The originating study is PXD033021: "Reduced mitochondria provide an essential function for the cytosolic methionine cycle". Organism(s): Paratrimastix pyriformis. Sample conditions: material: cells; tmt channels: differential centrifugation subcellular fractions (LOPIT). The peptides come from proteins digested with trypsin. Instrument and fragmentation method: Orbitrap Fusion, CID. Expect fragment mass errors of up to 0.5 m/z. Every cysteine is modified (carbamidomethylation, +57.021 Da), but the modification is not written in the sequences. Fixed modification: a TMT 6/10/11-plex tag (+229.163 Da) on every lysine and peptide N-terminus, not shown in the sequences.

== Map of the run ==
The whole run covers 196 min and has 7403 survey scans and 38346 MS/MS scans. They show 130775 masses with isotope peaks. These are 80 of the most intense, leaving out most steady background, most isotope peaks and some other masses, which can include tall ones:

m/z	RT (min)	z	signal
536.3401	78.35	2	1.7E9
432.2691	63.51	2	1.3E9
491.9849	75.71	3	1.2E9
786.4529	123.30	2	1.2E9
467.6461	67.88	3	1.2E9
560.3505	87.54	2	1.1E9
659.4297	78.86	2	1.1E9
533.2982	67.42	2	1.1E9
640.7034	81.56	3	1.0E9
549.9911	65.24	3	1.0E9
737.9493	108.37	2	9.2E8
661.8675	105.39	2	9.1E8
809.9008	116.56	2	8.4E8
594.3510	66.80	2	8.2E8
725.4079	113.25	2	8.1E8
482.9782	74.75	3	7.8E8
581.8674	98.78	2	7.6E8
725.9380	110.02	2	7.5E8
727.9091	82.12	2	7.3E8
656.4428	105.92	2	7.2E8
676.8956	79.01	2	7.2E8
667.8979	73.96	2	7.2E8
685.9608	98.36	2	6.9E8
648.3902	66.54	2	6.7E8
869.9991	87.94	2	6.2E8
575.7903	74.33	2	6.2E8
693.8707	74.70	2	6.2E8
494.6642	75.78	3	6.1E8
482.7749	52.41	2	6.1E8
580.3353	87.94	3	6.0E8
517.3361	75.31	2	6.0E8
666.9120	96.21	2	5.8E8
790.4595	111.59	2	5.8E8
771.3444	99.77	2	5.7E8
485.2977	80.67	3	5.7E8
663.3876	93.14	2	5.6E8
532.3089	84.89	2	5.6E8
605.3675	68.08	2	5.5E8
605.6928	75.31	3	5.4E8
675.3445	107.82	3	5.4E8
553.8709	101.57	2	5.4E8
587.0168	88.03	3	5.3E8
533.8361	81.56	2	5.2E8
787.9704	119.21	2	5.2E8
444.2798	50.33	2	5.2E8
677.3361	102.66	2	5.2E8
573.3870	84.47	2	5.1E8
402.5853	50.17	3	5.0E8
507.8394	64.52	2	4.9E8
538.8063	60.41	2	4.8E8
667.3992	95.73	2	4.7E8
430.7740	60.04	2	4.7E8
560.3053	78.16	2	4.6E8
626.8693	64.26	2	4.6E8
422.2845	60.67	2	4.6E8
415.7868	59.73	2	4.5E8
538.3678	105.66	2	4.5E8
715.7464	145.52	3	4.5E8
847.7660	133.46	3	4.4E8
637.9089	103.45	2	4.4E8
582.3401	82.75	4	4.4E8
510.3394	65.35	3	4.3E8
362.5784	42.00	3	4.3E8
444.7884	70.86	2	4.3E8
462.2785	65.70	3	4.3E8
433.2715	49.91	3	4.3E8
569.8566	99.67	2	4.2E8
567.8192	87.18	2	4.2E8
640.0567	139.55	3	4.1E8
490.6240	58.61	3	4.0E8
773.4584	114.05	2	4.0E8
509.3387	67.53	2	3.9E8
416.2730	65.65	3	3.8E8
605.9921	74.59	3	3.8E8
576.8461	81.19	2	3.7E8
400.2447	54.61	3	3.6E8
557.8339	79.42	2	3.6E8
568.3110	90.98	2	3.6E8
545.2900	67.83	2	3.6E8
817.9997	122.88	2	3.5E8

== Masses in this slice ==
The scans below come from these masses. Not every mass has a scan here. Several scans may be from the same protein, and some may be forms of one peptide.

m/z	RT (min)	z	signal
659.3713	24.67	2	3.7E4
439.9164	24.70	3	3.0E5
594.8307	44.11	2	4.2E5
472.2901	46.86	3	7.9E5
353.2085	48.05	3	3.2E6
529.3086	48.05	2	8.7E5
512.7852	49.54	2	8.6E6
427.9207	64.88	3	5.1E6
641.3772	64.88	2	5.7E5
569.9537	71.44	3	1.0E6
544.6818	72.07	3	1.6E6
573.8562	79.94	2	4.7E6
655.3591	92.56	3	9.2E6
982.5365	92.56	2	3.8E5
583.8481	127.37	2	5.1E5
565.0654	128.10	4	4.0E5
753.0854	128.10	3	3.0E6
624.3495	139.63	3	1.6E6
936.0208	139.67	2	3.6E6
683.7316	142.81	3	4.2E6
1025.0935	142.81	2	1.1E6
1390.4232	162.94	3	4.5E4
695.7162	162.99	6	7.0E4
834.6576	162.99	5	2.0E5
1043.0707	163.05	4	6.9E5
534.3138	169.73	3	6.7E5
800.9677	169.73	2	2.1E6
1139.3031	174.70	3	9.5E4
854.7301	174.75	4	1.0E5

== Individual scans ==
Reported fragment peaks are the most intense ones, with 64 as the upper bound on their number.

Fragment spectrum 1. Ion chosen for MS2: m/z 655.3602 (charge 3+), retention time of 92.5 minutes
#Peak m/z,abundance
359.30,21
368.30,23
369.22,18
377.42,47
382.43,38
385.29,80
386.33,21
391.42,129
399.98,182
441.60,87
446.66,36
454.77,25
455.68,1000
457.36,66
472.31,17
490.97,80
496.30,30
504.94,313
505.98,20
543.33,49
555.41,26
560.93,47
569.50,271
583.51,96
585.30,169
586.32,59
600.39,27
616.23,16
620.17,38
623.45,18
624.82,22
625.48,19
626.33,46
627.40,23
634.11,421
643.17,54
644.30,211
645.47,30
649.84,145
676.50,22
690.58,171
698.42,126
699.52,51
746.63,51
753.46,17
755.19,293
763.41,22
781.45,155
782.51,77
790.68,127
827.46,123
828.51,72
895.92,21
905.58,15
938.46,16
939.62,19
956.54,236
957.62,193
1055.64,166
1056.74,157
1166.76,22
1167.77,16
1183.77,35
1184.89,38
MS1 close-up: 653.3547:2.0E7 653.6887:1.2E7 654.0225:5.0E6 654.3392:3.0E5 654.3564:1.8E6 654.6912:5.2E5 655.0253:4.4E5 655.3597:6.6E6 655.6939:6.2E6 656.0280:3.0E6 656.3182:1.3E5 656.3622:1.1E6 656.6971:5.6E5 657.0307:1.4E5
Shortlist:
#1 ELATHQVEELEAPLR (near certain, 99%)
From: Signal recognition particle subunit SRP68 (PAPYR_11330, A0ABQ8U6U6)
Ion assignments:
m/z 455.68: b6++
m/z 634.11: b9++
m/z 504.94: b7++
m/z 755.19: b11++
m/z 569.50: b8++
m/z 956.54: y8+
m/z 644.30: b4+
m/z 690.58: b10++
m/z 585.30: y5+
m/z 1055.64: y9+
m/z 781.45: b5+
m/z 391.42: b5++
m/z 790.68: b12++
m/z 698.42: y6+
m/z 827.46: y7+
m/z 583.51: y10-H2O++
m/z 385.29: y3+
m/z 782.51: b5+ isotope
m/z 828.51: y7+ isotope
m/z 586.32: y5+ isotope
m/z 699.52: y6+ isotope
m/z 543.33: b3+
m/z 626.33: b4-H2O+
m/z 1183.77: y10+
m/z 645.47: b4+ isotope
m/z 627.40: b4-H2O+ isotope
m/z 368.30: y3-NH3+
m/z 763.41: b5-H2O+
m/z 624.82: b9-H2O++
m/z 386.33: y3+ isotope
m/z 359.30: b1+
m/z 472.31: b2+

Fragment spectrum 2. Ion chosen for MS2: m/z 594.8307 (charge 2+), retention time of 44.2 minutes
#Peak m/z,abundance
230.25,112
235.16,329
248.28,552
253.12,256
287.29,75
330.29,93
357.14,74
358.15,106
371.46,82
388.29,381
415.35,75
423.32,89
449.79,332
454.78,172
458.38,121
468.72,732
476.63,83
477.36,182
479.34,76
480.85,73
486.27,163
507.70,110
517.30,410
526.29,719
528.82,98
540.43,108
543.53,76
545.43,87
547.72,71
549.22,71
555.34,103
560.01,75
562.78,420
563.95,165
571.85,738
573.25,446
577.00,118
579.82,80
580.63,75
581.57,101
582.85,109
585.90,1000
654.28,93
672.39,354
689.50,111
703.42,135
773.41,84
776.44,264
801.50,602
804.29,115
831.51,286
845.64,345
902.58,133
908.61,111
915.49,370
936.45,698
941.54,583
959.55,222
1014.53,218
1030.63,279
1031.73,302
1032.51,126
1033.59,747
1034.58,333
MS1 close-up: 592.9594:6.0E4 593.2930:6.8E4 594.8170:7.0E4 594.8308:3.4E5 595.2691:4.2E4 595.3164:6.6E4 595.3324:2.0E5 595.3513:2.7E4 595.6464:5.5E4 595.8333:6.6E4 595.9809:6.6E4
Shortlist:
#1 GAGASVENVR (near certain, 99%)
From: Uncharacterized protein (PAPYR_7622, A0ABQ8UDX6)
Ion assignments:
m/z 585.90: prec-H2O++
m/z 801.50: b7+
m/z 573.25: b5+
m/z 517.30: y4+
m/z 388.29: y3+
m/z 915.49: b8+
m/z 672.39: b6+
m/z 831.51: y8+
m/z 1014.53: b9+
m/z 486.27: b4+
m/z 703.42: y6+
m/z 902.58: y9+
m/z 458.38: a4+
m/z 358.15: b2+
m/z 555.34: b5-H2O+
m/z 330.29: a2+
m/z 773.41: a7+
m/z 415.35: b3+
m/z 287.29: b1+

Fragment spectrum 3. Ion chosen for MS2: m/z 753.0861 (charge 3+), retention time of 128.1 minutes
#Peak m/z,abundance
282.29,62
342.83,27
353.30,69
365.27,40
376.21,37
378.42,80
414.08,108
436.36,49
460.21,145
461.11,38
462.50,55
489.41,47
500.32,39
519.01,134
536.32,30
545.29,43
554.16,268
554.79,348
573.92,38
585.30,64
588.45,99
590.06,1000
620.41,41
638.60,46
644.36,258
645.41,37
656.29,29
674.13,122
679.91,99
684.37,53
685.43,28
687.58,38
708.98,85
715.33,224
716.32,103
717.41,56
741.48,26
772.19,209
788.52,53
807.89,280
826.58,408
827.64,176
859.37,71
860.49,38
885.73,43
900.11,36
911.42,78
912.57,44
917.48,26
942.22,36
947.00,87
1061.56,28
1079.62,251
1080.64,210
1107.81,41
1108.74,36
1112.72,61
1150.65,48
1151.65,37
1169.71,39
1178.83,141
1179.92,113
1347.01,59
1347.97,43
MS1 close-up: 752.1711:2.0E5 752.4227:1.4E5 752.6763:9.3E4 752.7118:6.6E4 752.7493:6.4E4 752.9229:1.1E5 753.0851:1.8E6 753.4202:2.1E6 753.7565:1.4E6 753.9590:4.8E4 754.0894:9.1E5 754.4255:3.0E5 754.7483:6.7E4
Shortlist:
#1 AAAAAVAAPIAAPAPVAPSPAASD (very likely, 90%)
From: Acetyltransferase (PAPYR_2713, A0ABQ8URC8)
Ion assignments:
m/z 590.06: b12++
m/z 826.58: b8+
m/z 554.79: b11++
m/z 807.89: b17++
m/z 644.36: y7+
m/z 1079.62: y12+
m/z 715.33: y8+
m/z 1080.64: y12+ isotope
m/z 772.19: b16++
m/z 827.64: b8+ isotope
m/z 460.21: y5+
m/z 1178.83: b12+
m/z 519.01: b10++
m/z 674.13: b14++
m/z 1179.92: b12+ isotope
m/z 414.08: b8++
m/z 716.32: y8+ isotope
m/z 911.42: y10+
m/z 585.30: b5+
m/z 1347.01: b14+
m/z 684.37: b6+
m/z 1150.65: y13+
m/z 638.60: b13++
m/z 912.57: y10+ isotope
m/z 1347.97: b14+ isotope
m/z 1107.81: b11+
m/z 461.11: y5+ isotope
m/z 1151.65: y13+ isotope
m/z 645.41: y7+ isotope
m/z 1108.74: b11+ isotope
m/z 685.43: b6+ isotope

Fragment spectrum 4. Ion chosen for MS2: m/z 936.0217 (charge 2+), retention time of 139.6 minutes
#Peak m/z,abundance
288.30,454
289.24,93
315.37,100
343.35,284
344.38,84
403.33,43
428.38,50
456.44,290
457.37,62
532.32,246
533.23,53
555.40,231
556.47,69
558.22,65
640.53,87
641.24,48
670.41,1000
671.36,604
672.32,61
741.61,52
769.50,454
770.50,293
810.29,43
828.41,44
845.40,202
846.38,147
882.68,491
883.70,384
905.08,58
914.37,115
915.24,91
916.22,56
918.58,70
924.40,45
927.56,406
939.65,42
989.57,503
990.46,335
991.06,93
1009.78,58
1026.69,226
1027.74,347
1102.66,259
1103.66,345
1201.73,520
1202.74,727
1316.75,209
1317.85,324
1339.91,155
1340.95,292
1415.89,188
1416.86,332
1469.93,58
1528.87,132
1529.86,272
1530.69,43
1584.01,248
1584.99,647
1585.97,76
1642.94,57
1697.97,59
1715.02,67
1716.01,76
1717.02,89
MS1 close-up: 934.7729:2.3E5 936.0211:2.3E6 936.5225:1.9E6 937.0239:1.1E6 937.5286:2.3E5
Shortlist:
#1 LIVDVLGSPTDEDLR (near certain, 99%)
From: Mitogen-activated protein kinase (PAPYR_4431, A0ABQ8UNS7)
Ion assignments:
m/z 670.41: b4+
m/z 1201.73: y11+
m/z 989.57: y9+
m/z 882.68: b6+
m/z 769.50: b5+
m/z 288.30: y2+
m/z 990.46: y9+ isotope
m/z 770.50: b5+ isotope
m/z 456.44: b2+
m/z 343.35: b1+
m/z 1102.66: y10+
m/z 1584.01: b13+
m/z 532.32: y4+
m/z 555.40: b3+
m/z 1026.69: b8+
m/z 1316.75: y12+
m/z 845.40: y7+
m/z 1415.89: y13+
m/z 1339.91: b11+
m/z 1528.87: y14+
m/z 315.37: a1+
m/z 556.47: b3+ isotope
m/z 457.37: b2+ isotope
m/z 1009.78: b8-NH3+
m/z 533.23: y4+ isotope
m/z 741.61: a5+
m/z 428.38: a2+
m/z 828.41: y7-NH3+
m/z 403.33: y3+
m/z 939.65: b7+

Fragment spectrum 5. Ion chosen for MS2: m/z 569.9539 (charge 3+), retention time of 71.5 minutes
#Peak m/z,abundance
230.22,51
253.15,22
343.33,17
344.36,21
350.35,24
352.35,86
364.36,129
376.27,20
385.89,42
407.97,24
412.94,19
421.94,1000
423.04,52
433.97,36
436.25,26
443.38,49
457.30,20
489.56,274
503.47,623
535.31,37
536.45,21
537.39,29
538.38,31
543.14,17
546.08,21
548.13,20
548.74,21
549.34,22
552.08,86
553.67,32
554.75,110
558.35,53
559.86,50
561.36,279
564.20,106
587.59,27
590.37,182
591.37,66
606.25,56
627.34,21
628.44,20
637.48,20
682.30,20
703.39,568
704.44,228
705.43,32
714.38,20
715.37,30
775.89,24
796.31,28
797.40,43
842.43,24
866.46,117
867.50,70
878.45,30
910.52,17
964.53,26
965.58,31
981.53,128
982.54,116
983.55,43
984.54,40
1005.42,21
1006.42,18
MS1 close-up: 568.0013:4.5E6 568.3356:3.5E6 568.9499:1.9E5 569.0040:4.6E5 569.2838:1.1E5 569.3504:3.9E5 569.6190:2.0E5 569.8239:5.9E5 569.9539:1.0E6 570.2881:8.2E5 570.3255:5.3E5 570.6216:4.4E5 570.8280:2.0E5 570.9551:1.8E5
Shortlist:
#1 GGVFHDYPAVCTR (near certain, 99%)
From: Signal recognition particle subunit SRP68 (PAPYR_11330, A0ABQ8U6U6)
Ion assignments:
m/z 421.94: b6++
m/z 503.47: b7++
m/z 703.39: y6+
m/z 704.44: y6+ isotope
m/z 590.37: b4+
m/z 364.36: b5++
m/z 981.53: y8+
m/z 866.46: y7+
m/z 564.20: prec-H2O+++
m/z 552.08: b8++
m/z 352.35: y6++
m/z 867.50: y7+ isotope
m/z 591.37: b4+ isotope
m/z 606.25: y5+
m/z 559.86: y9++
m/z 443.38: b3+
m/z 535.31: y4+
m/z 433.97: y7++
m/z 436.25: y3+
m/z 842.43: b6+
m/z 344.36: b2+

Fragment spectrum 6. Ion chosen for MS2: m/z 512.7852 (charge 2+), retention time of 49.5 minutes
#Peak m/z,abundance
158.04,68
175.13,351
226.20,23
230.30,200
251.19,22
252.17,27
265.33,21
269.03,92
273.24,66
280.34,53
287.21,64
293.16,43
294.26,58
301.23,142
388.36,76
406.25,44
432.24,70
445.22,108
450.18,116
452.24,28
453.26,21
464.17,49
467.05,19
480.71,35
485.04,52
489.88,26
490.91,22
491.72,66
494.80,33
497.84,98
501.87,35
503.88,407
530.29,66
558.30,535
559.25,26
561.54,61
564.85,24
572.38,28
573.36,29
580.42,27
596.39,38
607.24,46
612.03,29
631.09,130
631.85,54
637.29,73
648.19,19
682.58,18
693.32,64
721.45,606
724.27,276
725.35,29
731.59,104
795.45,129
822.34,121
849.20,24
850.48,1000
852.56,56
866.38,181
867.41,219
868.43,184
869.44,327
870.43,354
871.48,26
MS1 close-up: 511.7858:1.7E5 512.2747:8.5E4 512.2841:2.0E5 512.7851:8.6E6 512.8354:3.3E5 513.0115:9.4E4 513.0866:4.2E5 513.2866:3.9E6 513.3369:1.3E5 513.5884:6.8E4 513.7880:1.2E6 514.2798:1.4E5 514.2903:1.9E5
Shortlist:
#1 ASGLYER (near certain, 99%)
From: Signal recognition particle subunit SRP68 (PAPYR_11330, A0ABQ8U6U6)
Ion assignments:
m/z 850.48: b6+
m/z 721.45: b5+
m/z 558.30: b4+
m/z 503.88: prec-H2O++
m/z 175.13: y1+
m/z 724.27: y6+
m/z 301.23: b1+
m/z 450.18: y3-NH3+
m/z 445.22: b3+
m/z 388.36: b2+
m/z 637.29: y5+
m/z 273.24: a1+
m/z 287.21: y2-NH3+
m/z 725.35: y6+ isotope
m/z 580.42: y4+
m/z 559.25: b4+ isotope

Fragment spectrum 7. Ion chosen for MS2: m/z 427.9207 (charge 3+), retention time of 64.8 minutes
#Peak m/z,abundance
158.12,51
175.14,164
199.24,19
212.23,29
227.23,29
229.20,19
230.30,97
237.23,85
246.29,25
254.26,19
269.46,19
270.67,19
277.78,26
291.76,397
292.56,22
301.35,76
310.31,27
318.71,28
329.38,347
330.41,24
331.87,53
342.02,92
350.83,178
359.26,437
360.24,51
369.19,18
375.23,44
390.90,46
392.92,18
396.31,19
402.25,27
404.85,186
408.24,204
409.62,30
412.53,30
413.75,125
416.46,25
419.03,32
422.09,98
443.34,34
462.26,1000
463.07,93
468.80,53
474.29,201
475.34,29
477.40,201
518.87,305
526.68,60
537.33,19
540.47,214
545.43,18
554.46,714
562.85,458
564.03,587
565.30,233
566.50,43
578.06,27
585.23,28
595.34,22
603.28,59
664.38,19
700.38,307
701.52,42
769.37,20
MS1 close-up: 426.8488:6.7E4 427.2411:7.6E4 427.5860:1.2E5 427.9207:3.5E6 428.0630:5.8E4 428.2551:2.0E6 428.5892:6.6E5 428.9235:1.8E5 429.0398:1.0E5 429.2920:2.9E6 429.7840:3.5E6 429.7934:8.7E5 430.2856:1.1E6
Shortlist:
#1 VPRPEDLAR (near certain, 99%)
From: Signal recognition particle subunit SRP68 (PAPYR_11330, A0ABQ8U6U6)
Ion assignments:
m/z 462.26: b6++
m/z 554.46: a3+ or b8++
m/z 359.26: y3+
m/z 291.76: b3++
m/z 329.38: b1+
m/z 700.38: y6+
m/z 518.87: b7++
m/z 565.30: b3-NH3+
m/z 408.24: b2-H2O+
m/z 474.29: y4+
m/z 477.40: y8++
m/z 404.85: b5++
m/z 350.83: y6++
m/z 175.14: y1+
m/z 422.09: prec-H2O+++
m/z 301.35: a1+
m/z 603.28: y5+
m/z 360.24: y3+ isotope
m/z 158.12: y1-NH3+
m/z 701.52: y6+ isotope
m/z 475.34: y4+ isotope
m/z 246.29: y2+

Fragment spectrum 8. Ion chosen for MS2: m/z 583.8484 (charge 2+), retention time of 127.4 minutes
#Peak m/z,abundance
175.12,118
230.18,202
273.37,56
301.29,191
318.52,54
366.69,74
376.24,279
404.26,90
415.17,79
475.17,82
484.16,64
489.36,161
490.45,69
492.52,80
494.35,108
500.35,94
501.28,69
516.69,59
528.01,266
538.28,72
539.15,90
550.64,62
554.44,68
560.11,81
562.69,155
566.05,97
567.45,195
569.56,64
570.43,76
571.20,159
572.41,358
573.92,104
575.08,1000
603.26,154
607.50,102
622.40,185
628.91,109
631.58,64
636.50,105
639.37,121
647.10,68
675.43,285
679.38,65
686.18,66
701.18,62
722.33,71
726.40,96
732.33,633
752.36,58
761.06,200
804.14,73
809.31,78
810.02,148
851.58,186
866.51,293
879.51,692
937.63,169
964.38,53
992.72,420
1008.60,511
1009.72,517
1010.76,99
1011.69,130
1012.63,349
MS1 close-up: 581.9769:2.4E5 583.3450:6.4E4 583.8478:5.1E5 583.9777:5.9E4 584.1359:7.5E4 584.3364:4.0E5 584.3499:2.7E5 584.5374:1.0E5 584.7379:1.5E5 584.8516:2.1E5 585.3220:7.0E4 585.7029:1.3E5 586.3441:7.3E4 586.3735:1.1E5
Shortlist:
#1 AGGLFGFLR (near certain, 99%)
From: Signal recognition particle subunit SRP68 (PAPYR_11330, A0ABQ8U6U6)
Ion assignments:
m/z 575.08: prec-H2O++
m/z 879.51: b7+
m/z 732.33: b6+
m/z 992.72: b8+
m/z 866.51: y8+
m/z 675.43: b5+
m/z 301.29: b1+
m/z 622.40: y5-NH3+
m/z 639.37: y5+
m/z 175.12: y1+
m/z 492.52: y4+
m/z 415.17: b3+
m/z 809.31: y7+
m/z 752.36: y6+
m/z 273.37: a1+

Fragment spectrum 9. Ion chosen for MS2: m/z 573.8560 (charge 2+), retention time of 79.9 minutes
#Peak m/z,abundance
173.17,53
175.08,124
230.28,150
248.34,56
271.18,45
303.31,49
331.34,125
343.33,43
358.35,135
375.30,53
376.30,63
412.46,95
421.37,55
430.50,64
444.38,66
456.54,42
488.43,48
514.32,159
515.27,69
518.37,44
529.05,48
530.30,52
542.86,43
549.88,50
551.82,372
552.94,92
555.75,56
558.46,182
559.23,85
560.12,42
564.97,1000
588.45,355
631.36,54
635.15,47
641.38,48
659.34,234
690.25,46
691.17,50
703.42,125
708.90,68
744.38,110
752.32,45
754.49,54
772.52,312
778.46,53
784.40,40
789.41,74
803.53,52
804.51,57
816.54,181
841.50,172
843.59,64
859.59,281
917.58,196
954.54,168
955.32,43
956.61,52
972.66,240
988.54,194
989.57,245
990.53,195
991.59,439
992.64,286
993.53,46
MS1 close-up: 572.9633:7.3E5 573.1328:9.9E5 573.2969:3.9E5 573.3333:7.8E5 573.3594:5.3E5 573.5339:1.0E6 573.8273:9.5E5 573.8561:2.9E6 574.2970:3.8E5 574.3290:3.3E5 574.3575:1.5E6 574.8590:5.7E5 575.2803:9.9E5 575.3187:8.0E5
Shortlist:
#1 TLNTISIR (very likely, 95%)
From: WASH complex subunit 4 (PAPYR_618, A0ABQ8UUT7)
Ion assignments:
m/z 564.97: prec-H2O++
m/z 772.52: b5+
m/z 859.59: b6+
m/z 972.66: b7+
m/z 659.34: b4+
m/z 558.46: b3+
m/z 816.54: y7+
m/z 841.50: b6-H2O+
m/z 954.54: b7-H2O+
m/z 358.35: y3-NH3+
m/z 331.34: b1+
m/z 703.42: y6+
m/z 175.08: y1+
m/z 444.38: b2+
m/z 754.49: b5-H2O+
m/z 375.30: y3+
m/z 530.30: a3+
m/z 303.31: a1+
m/z 488.43: y4+
m/z 641.38: b4-H2O+
m/z 271.18: y2-NH3+

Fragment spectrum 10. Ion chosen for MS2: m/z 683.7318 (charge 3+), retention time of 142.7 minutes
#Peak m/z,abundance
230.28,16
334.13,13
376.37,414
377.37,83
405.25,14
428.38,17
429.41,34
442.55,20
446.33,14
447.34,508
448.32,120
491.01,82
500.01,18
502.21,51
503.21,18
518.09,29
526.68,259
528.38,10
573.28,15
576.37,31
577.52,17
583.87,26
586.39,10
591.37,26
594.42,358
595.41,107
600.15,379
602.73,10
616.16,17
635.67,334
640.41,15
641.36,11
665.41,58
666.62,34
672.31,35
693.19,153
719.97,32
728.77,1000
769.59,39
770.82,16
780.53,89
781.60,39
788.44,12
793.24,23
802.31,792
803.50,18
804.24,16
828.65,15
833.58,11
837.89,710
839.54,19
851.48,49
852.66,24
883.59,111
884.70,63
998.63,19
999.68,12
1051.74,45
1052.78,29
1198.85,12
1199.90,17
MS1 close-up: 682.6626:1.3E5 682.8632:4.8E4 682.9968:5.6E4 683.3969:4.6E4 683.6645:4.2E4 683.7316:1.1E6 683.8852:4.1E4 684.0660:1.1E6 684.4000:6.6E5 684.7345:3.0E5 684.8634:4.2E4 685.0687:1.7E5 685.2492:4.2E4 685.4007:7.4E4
Shortlist:
#1 VVVLENPAFADAFAK (near certain, 99%)
From: WASH complex subunit 4 (PAPYR_618, A0ABQ8UUT7)
Ion assignments:
m/z 728.77: b12++
m/z 802.31: b13++
m/z 837.89: b14++
m/z 447.34: y2+
m/z 376.37: y1+
m/z 600.15: b9++
m/z 594.42: y3+
m/z 635.67: b10++
m/z 526.68: b8++ or y8-H2O++
m/z 693.19: b11++
m/z 448.32: y2+ isotope
m/z 883.59: b6+
m/z 595.41: y3+ isotope
m/z 780.53: y5+
m/z 377.37: y1+ isotope
m/z 491.01: b7++ or y7-H2O++
m/z 884.70: b6+ isotope
m/z 665.41: y4+
m/z 851.48: y6+
m/z 1051.74: b8+
m/z 769.59: b5+
m/z 781.60: y5+ isotope
m/z 429.41: y2-H2O+
m/z 576.37: y3-H2O+
m/z 1052.78: b8+ isotope
m/z 583.87: y9++
m/z 852.66: y6+ isotope
m/z 998.63: y7+
m/z 999.68: y7+ isotope

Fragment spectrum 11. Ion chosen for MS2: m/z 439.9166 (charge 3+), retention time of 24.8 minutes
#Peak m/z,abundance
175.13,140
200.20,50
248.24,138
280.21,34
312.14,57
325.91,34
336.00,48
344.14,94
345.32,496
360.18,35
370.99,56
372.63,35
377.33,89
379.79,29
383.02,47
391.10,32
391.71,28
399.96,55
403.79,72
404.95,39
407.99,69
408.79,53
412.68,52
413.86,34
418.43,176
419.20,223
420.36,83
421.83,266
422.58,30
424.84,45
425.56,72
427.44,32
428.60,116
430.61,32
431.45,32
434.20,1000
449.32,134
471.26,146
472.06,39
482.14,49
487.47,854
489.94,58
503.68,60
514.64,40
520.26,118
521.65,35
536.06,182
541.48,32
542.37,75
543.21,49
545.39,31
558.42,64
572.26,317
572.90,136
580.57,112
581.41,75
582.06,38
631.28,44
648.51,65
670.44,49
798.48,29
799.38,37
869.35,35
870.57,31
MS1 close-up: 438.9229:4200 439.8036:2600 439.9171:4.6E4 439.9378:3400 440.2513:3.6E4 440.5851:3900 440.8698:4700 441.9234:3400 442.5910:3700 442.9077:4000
Shortlist:
#1 LQAQQAHHR (near certain, 99%)
From: Mitogen-activated protein kinase (PAPYR_4431, A0ABQ8UNS7)
Ion assignments:
m/z 434.20: prec-H2O+++
m/z 572.26: b8++
m/z 471.26: b2+
m/z 175.13: y1+
m/z 449.32: y3+
m/z 520.26: y4+
m/z 542.37: b3+
m/z 312.14: y2+
m/z 670.44: b4+
m/z 472.06: b2+ isotope
m/z 798.48: b5+

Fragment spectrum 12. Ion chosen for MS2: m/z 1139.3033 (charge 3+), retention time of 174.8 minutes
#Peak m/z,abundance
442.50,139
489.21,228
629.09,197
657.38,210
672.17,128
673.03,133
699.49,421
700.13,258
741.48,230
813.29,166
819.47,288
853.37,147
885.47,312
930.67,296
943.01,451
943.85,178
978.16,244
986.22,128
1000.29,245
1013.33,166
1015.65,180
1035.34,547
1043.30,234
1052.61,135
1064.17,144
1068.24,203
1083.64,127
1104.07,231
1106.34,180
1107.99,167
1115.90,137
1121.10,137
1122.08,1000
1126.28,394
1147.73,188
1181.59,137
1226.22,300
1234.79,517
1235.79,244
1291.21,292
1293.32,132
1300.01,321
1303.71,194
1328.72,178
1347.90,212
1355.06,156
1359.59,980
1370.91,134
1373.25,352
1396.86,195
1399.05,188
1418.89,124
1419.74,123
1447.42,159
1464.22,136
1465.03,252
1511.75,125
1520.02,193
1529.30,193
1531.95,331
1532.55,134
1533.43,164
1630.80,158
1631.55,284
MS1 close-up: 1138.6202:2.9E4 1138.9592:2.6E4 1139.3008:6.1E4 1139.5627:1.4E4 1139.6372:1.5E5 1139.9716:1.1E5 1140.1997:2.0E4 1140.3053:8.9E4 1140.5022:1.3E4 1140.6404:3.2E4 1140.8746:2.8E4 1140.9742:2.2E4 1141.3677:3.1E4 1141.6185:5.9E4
Shortlist:
#1 MQPIPCKPVLFDIALSSLQFPSLEAR (very likely, 90%)
From: Signal recognition particle subunit SRP68 (PAPYR_11330, A0ABQ8U6U6)
Ion assignments:
m/z 1359.59: y22++
m/z 1035.34: b14++
m/z 1234.79: y11+
m/z 943.01: b12++
m/z 699.49: b4+
m/z 1126.28: b16-H2O++
m/z 1373.25: b20++
m/z 1531.95: y14+
m/z 885.47: b11++
m/z 1226.22: b18-H2O++
m/z 819.47: y7+
m/z 1465.03: b22++
m/z 1235.79: y11+ isotope
m/z 1043.30: y19-H2O++
m/z 489.21: b2+
m/z 1347.90: y12+
m/z 657.38: b7++
m/z 1147.73: y10+
m/z 1418.89: y13+
m/z 1419.74: y13+ isotope

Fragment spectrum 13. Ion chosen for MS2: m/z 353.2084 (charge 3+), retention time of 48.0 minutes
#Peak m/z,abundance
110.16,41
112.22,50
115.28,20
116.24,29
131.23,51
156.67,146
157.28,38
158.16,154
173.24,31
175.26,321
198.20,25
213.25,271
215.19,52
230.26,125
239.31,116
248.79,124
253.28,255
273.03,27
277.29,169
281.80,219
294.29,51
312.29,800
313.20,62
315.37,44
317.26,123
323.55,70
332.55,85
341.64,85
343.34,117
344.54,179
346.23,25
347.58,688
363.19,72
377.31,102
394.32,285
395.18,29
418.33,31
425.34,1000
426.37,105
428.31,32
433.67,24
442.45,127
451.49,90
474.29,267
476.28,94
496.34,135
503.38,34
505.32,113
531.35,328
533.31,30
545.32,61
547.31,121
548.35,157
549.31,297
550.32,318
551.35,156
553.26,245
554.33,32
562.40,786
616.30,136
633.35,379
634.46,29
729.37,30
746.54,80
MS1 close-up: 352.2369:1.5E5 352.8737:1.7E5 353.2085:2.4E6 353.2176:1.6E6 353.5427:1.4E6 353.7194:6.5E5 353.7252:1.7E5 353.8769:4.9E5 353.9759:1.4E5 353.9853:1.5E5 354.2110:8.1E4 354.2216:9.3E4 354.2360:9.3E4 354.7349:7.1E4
Shortlist:
#1 FQGALHR (near certain, 99%)
From: Signal recognition particle subunit SRP68 (PAPYR_11330, A0ABQ8U6U6)
Ion assignments:
m/z 425.34: y3+
m/z 312.29: y2+
m/z 562.40: b3+
m/z 347.58: prec-H2O+++
m/z 633.35: b4+
m/z 175.26: y1+
m/z 213.25: y3++
m/z 553.26: y5+
m/z 277.29: y5++
m/z 158.16: y1-NH3+
m/z 156.67: y2++
m/z 496.34: y4+
m/z 442.45: b6++
m/z 248.79: y4++
m/z 317.26: b4++
m/z 505.32: b2+
m/z 426.37: y3+ isotope
m/z 377.31: b1+
m/z 746.54: b5+
m/z 545.32: b3-NH3+
m/z 294.29: y2-H2O+
m/z 110.16: immonium H
m/z 554.33: y5+ isotope
m/z 634.46: b4+ isotope

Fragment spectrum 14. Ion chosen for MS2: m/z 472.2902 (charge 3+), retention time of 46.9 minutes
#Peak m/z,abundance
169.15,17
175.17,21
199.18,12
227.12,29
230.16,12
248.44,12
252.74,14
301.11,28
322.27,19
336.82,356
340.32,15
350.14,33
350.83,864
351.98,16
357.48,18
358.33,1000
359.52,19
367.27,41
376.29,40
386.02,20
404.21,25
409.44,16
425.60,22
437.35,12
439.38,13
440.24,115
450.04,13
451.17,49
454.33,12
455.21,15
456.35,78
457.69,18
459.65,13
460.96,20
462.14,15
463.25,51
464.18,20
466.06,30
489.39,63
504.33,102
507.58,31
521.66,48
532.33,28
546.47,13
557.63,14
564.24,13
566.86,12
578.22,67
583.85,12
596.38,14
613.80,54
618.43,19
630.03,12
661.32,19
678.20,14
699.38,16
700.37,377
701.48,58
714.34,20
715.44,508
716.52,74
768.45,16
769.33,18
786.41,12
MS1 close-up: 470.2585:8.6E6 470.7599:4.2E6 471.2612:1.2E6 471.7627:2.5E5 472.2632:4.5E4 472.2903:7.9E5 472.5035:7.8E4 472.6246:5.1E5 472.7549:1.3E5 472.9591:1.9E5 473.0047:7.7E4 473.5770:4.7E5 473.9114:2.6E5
Shortlist:
#1 HHPVPELK (near certain, 99%)
From: Acetyltransferase (PAPYR_2713, A0ABQ8URC8)
Ion assignments:
m/z 358.33: y4++ or y1-H2O+
m/z 350.83: b4++
m/z 715.44: y4+
m/z 700.37: b4+
m/z 504.33: b2+
m/z 456.35: y6++
m/z 716.52: y4+ isotope
m/z 489.39: y2+
m/z 701.48: b4+ isotope
m/z 367.27: b1+
m/z 376.29: y1+

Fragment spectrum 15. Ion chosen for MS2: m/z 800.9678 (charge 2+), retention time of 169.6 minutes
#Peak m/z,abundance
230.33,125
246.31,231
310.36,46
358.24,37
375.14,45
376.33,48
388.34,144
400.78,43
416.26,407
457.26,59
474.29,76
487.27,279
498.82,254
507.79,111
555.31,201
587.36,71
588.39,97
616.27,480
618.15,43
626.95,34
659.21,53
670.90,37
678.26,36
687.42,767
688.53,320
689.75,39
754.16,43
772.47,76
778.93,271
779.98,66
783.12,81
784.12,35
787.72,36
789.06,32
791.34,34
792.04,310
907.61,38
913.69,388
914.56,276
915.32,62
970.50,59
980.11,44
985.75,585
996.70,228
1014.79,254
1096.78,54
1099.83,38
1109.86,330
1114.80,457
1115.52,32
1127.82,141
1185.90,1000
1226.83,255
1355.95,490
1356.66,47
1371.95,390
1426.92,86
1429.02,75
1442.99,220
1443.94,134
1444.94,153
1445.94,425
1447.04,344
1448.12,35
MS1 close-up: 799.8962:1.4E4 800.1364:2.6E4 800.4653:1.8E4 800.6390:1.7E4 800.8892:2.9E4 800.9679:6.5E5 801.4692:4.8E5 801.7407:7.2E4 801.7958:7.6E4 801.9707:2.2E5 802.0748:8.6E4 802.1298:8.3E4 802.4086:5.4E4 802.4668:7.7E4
Shortlist:
#1 WAEALLTLVEAR (near certain, 99%)
From: Signal recognition particle subunit SRP68 (PAPYR_11330, A0ABQ8U6U6)
Ion assignments:
m/z 1185.90: y11+
m/z 687.42: b4+
m/z 985.75: y9+
m/z 1355.95: b10+
m/z 616.27: b3+
m/z 1114.80: y10+
m/z 416.26: b1+
m/z 913.69: b6+
m/z 1109.86: b8-H2O+
m/z 688.53: y6+
m/z 792.04: prec-H2O++
m/z 487.27: b2+
m/z 1226.83: b9+
m/z 1014.79: b7+
m/z 246.31: y2+
m/z 996.70: b7-H2O+
m/z 388.34: a1+
m/z 1127.82: b8+
m/z 588.39: a3+
m/z 1426.92: b11+
m/z 772.47: a5+
m/z 474.29: y4+
m/z 587.36: y5+
m/z 1096.78: y10-H2O+
m/z 375.14: y3+
m/z 1099.83: a8+
m/z 358.24: y3-NH3+

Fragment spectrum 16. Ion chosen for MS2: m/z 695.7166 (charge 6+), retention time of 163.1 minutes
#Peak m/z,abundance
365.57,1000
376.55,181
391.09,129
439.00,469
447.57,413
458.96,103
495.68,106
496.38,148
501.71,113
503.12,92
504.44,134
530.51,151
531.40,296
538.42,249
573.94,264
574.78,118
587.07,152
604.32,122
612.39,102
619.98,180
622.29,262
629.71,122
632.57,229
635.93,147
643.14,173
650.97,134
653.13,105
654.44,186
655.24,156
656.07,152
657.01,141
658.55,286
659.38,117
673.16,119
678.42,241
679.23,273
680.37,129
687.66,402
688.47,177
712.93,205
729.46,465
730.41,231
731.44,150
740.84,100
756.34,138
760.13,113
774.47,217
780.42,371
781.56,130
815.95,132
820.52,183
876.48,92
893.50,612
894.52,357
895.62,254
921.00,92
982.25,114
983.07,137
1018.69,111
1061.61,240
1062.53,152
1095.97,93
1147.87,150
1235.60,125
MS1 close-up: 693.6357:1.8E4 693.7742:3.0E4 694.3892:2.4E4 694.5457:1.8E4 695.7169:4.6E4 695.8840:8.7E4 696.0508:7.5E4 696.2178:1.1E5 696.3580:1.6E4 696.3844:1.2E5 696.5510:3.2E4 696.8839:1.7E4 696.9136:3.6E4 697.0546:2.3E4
Shortlist:
#1 LGPDPALPAPPGSITPLAGLAAPGSSSSSPESALFPQQK (very likely, 90%)
From: Signal recognition particle subunit SRP68 (PAPYR_11330, A0ABQ8U6U6)
Ion assignments:
m/z 365.57: y4++
m/z 893.50: b7+
m/z 439.00: y5++
m/z 729.46: y4+
m/z 447.57: b7++
m/z 687.66: y10++
m/z 780.42: b6+
m/z 894.52: b7+ isotope
m/z 1061.61: b9+
m/z 730.41: y4+ isotope
m/z 774.47: y12++
m/z 1062.53: b9+ isotope
m/z 504.44: y2+
m/z 781.56: b6+ isotope
m/z 982.25: y17++
m/z 612.39: b4+
m/z 876.48: y5+

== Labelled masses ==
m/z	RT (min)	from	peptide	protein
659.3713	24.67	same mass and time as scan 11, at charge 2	LQAQQAHHR	Mitogen-activated protein kinase (A0ABQ8UNS7)
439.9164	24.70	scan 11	LQAQQAHHR	Mitogen-activated protein kinase (A0ABQ8UNS7)
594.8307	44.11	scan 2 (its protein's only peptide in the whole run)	GAGASVENVR	Uncharacterized protein (A0ABQ8UDX6) (rests on one peptide)
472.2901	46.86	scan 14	HHPVPELK	Acetyltransferase (A0ABQ8URC8)
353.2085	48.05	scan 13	FQGALHR	Signal recognition particle subunit SRP68 (A0ABQ8U6U6)
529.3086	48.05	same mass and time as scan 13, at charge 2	FQGALHR	Signal recognition particle subunit SRP68 (A0ABQ8U6U6)
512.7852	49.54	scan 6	ASGLYER	Signal recognition particle subunit SRP68 (A0ABQ8U6U6)
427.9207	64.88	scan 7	VPRPEDLAR	Signal recognition particle subunit SRP68 (A0ABQ8U6U6)
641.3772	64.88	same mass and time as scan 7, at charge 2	VPRPEDLAR	Signal recognition particle subunit SRP68 (A0ABQ8U6U6)
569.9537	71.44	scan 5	GGVFHDYPAVCTR	Signal recognition particle subunit SRP68 (A0ABQ8U6U6)
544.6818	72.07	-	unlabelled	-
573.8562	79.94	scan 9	TLNTISIR	WASH complex subunit 4 (A0ABQ8UUT7)
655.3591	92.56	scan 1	ELATHQVEELEAPLR	Signal recognition particle subunit SRP68 (A0ABQ8U6U6)
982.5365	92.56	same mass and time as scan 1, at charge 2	ELATHQVEELEAPLR	Signal recognition particle subunit SRP68 (A0ABQ8U6U6)
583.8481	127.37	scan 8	AGGLFGFLR	Signal recognition particle subunit SRP68 (A0ABQ8U6U6)
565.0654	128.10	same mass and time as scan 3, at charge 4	AAAAAVAAPIAAPAPVAPSPAASD	Acetyltransferase (A0ABQ8URC8)
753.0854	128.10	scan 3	AAAAAVAAPIAAPAPVAPSPAASD	Acetyltransferase (A0ABQ8URC8)
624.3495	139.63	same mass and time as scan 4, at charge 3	LIVDVLGSPTDEDLR	Mitogen-activated protein kinase (A0ABQ8UNS7)
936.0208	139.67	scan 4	LIVDVLGSPTDEDLR	Mitogen-activated protein kinase (A0ABQ8UNS7)
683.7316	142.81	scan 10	VVVLENPAFADAFAK	WASH complex subunit 4 (A0ABQ8UUT7)
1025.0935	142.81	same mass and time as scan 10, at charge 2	VVVLENPAFADAFAK	WASH complex subunit 4 (A0ABQ8UUT7)
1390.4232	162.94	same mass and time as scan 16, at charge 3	LGPDPALPAPPGSITPLAGLAAPGSSSSSPESALFPQQK	Signal recognition particle subunit SRP68 (A0ABQ8U6U6)
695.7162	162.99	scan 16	LGPDPALPAPPGSITPLAGLAAPGSSSSSPESALFPQQK	Signal recognition particle subunit SRP68 (A0ABQ8U6U6)
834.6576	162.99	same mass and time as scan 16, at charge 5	LGPDPALPAPPGSITPLAGLAAPGSSSSSPESALFPQQK	Signal recognition particle subunit SRP68 (A0ABQ8U6U6)
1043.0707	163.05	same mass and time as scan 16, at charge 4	LGPDPALPAPPGSITPLAGLAAPGSSSSSPESALFPQQK	Signal recognition particle subunit SRP68 (A0ABQ8U6U6)
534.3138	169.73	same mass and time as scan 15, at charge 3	WAEALLTLVEAR	Signal recognition particle subunit SRP68 (A0ABQ8U6U6)
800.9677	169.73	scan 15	WAEALLTLVEAR	Signal recognition particle subunit SRP68 (A0ABQ8U6U6)
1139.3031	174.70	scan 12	MQPIPCKPVLFDIALSSLQFPSLEAR	Signal recognition particle subunit SRP68 (A0ABQ8U6U6)
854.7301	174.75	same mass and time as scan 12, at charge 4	MQPIPCKPVLFDIALSSLQFPSLEAR	Signal recognition particle subunit SRP68 (A0ABQ8U6U6)

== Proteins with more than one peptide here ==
- Scans 1, 5, 6, 7, 8, 12, 13, 15 and 16: 9 peptides of Signal recognition particle subunit SRP68 (PAPYR_11330, A0ABQ8U6U6). These scans cover residues 32-44, 160-171, 187-201, 377-415, 511-519, 601-607, 658-664, 798-823 and 828-836 of its 838 residues.
- Scans 3 and 14: 2 peptides of Acetyltransferase (PAPYR_2713, A0ABQ8URC8). These scans cover residues 20-27 and 182-205 of its 205 residues.
- Scans 4 and 11: 2 peptides of Mitogen-activated protein kinase (PAPYR_4431, A0ABQ8UNS7). These scans cover residues 232-246 and 379-387 of its 495 residues.
- Scans 9 and 10: 2 peptides of WASH complex subunit 4 (PAPYR_618, A0ABQ8UUT7). These scans cover residues 290-304 and 822-829 of its 1177 residues.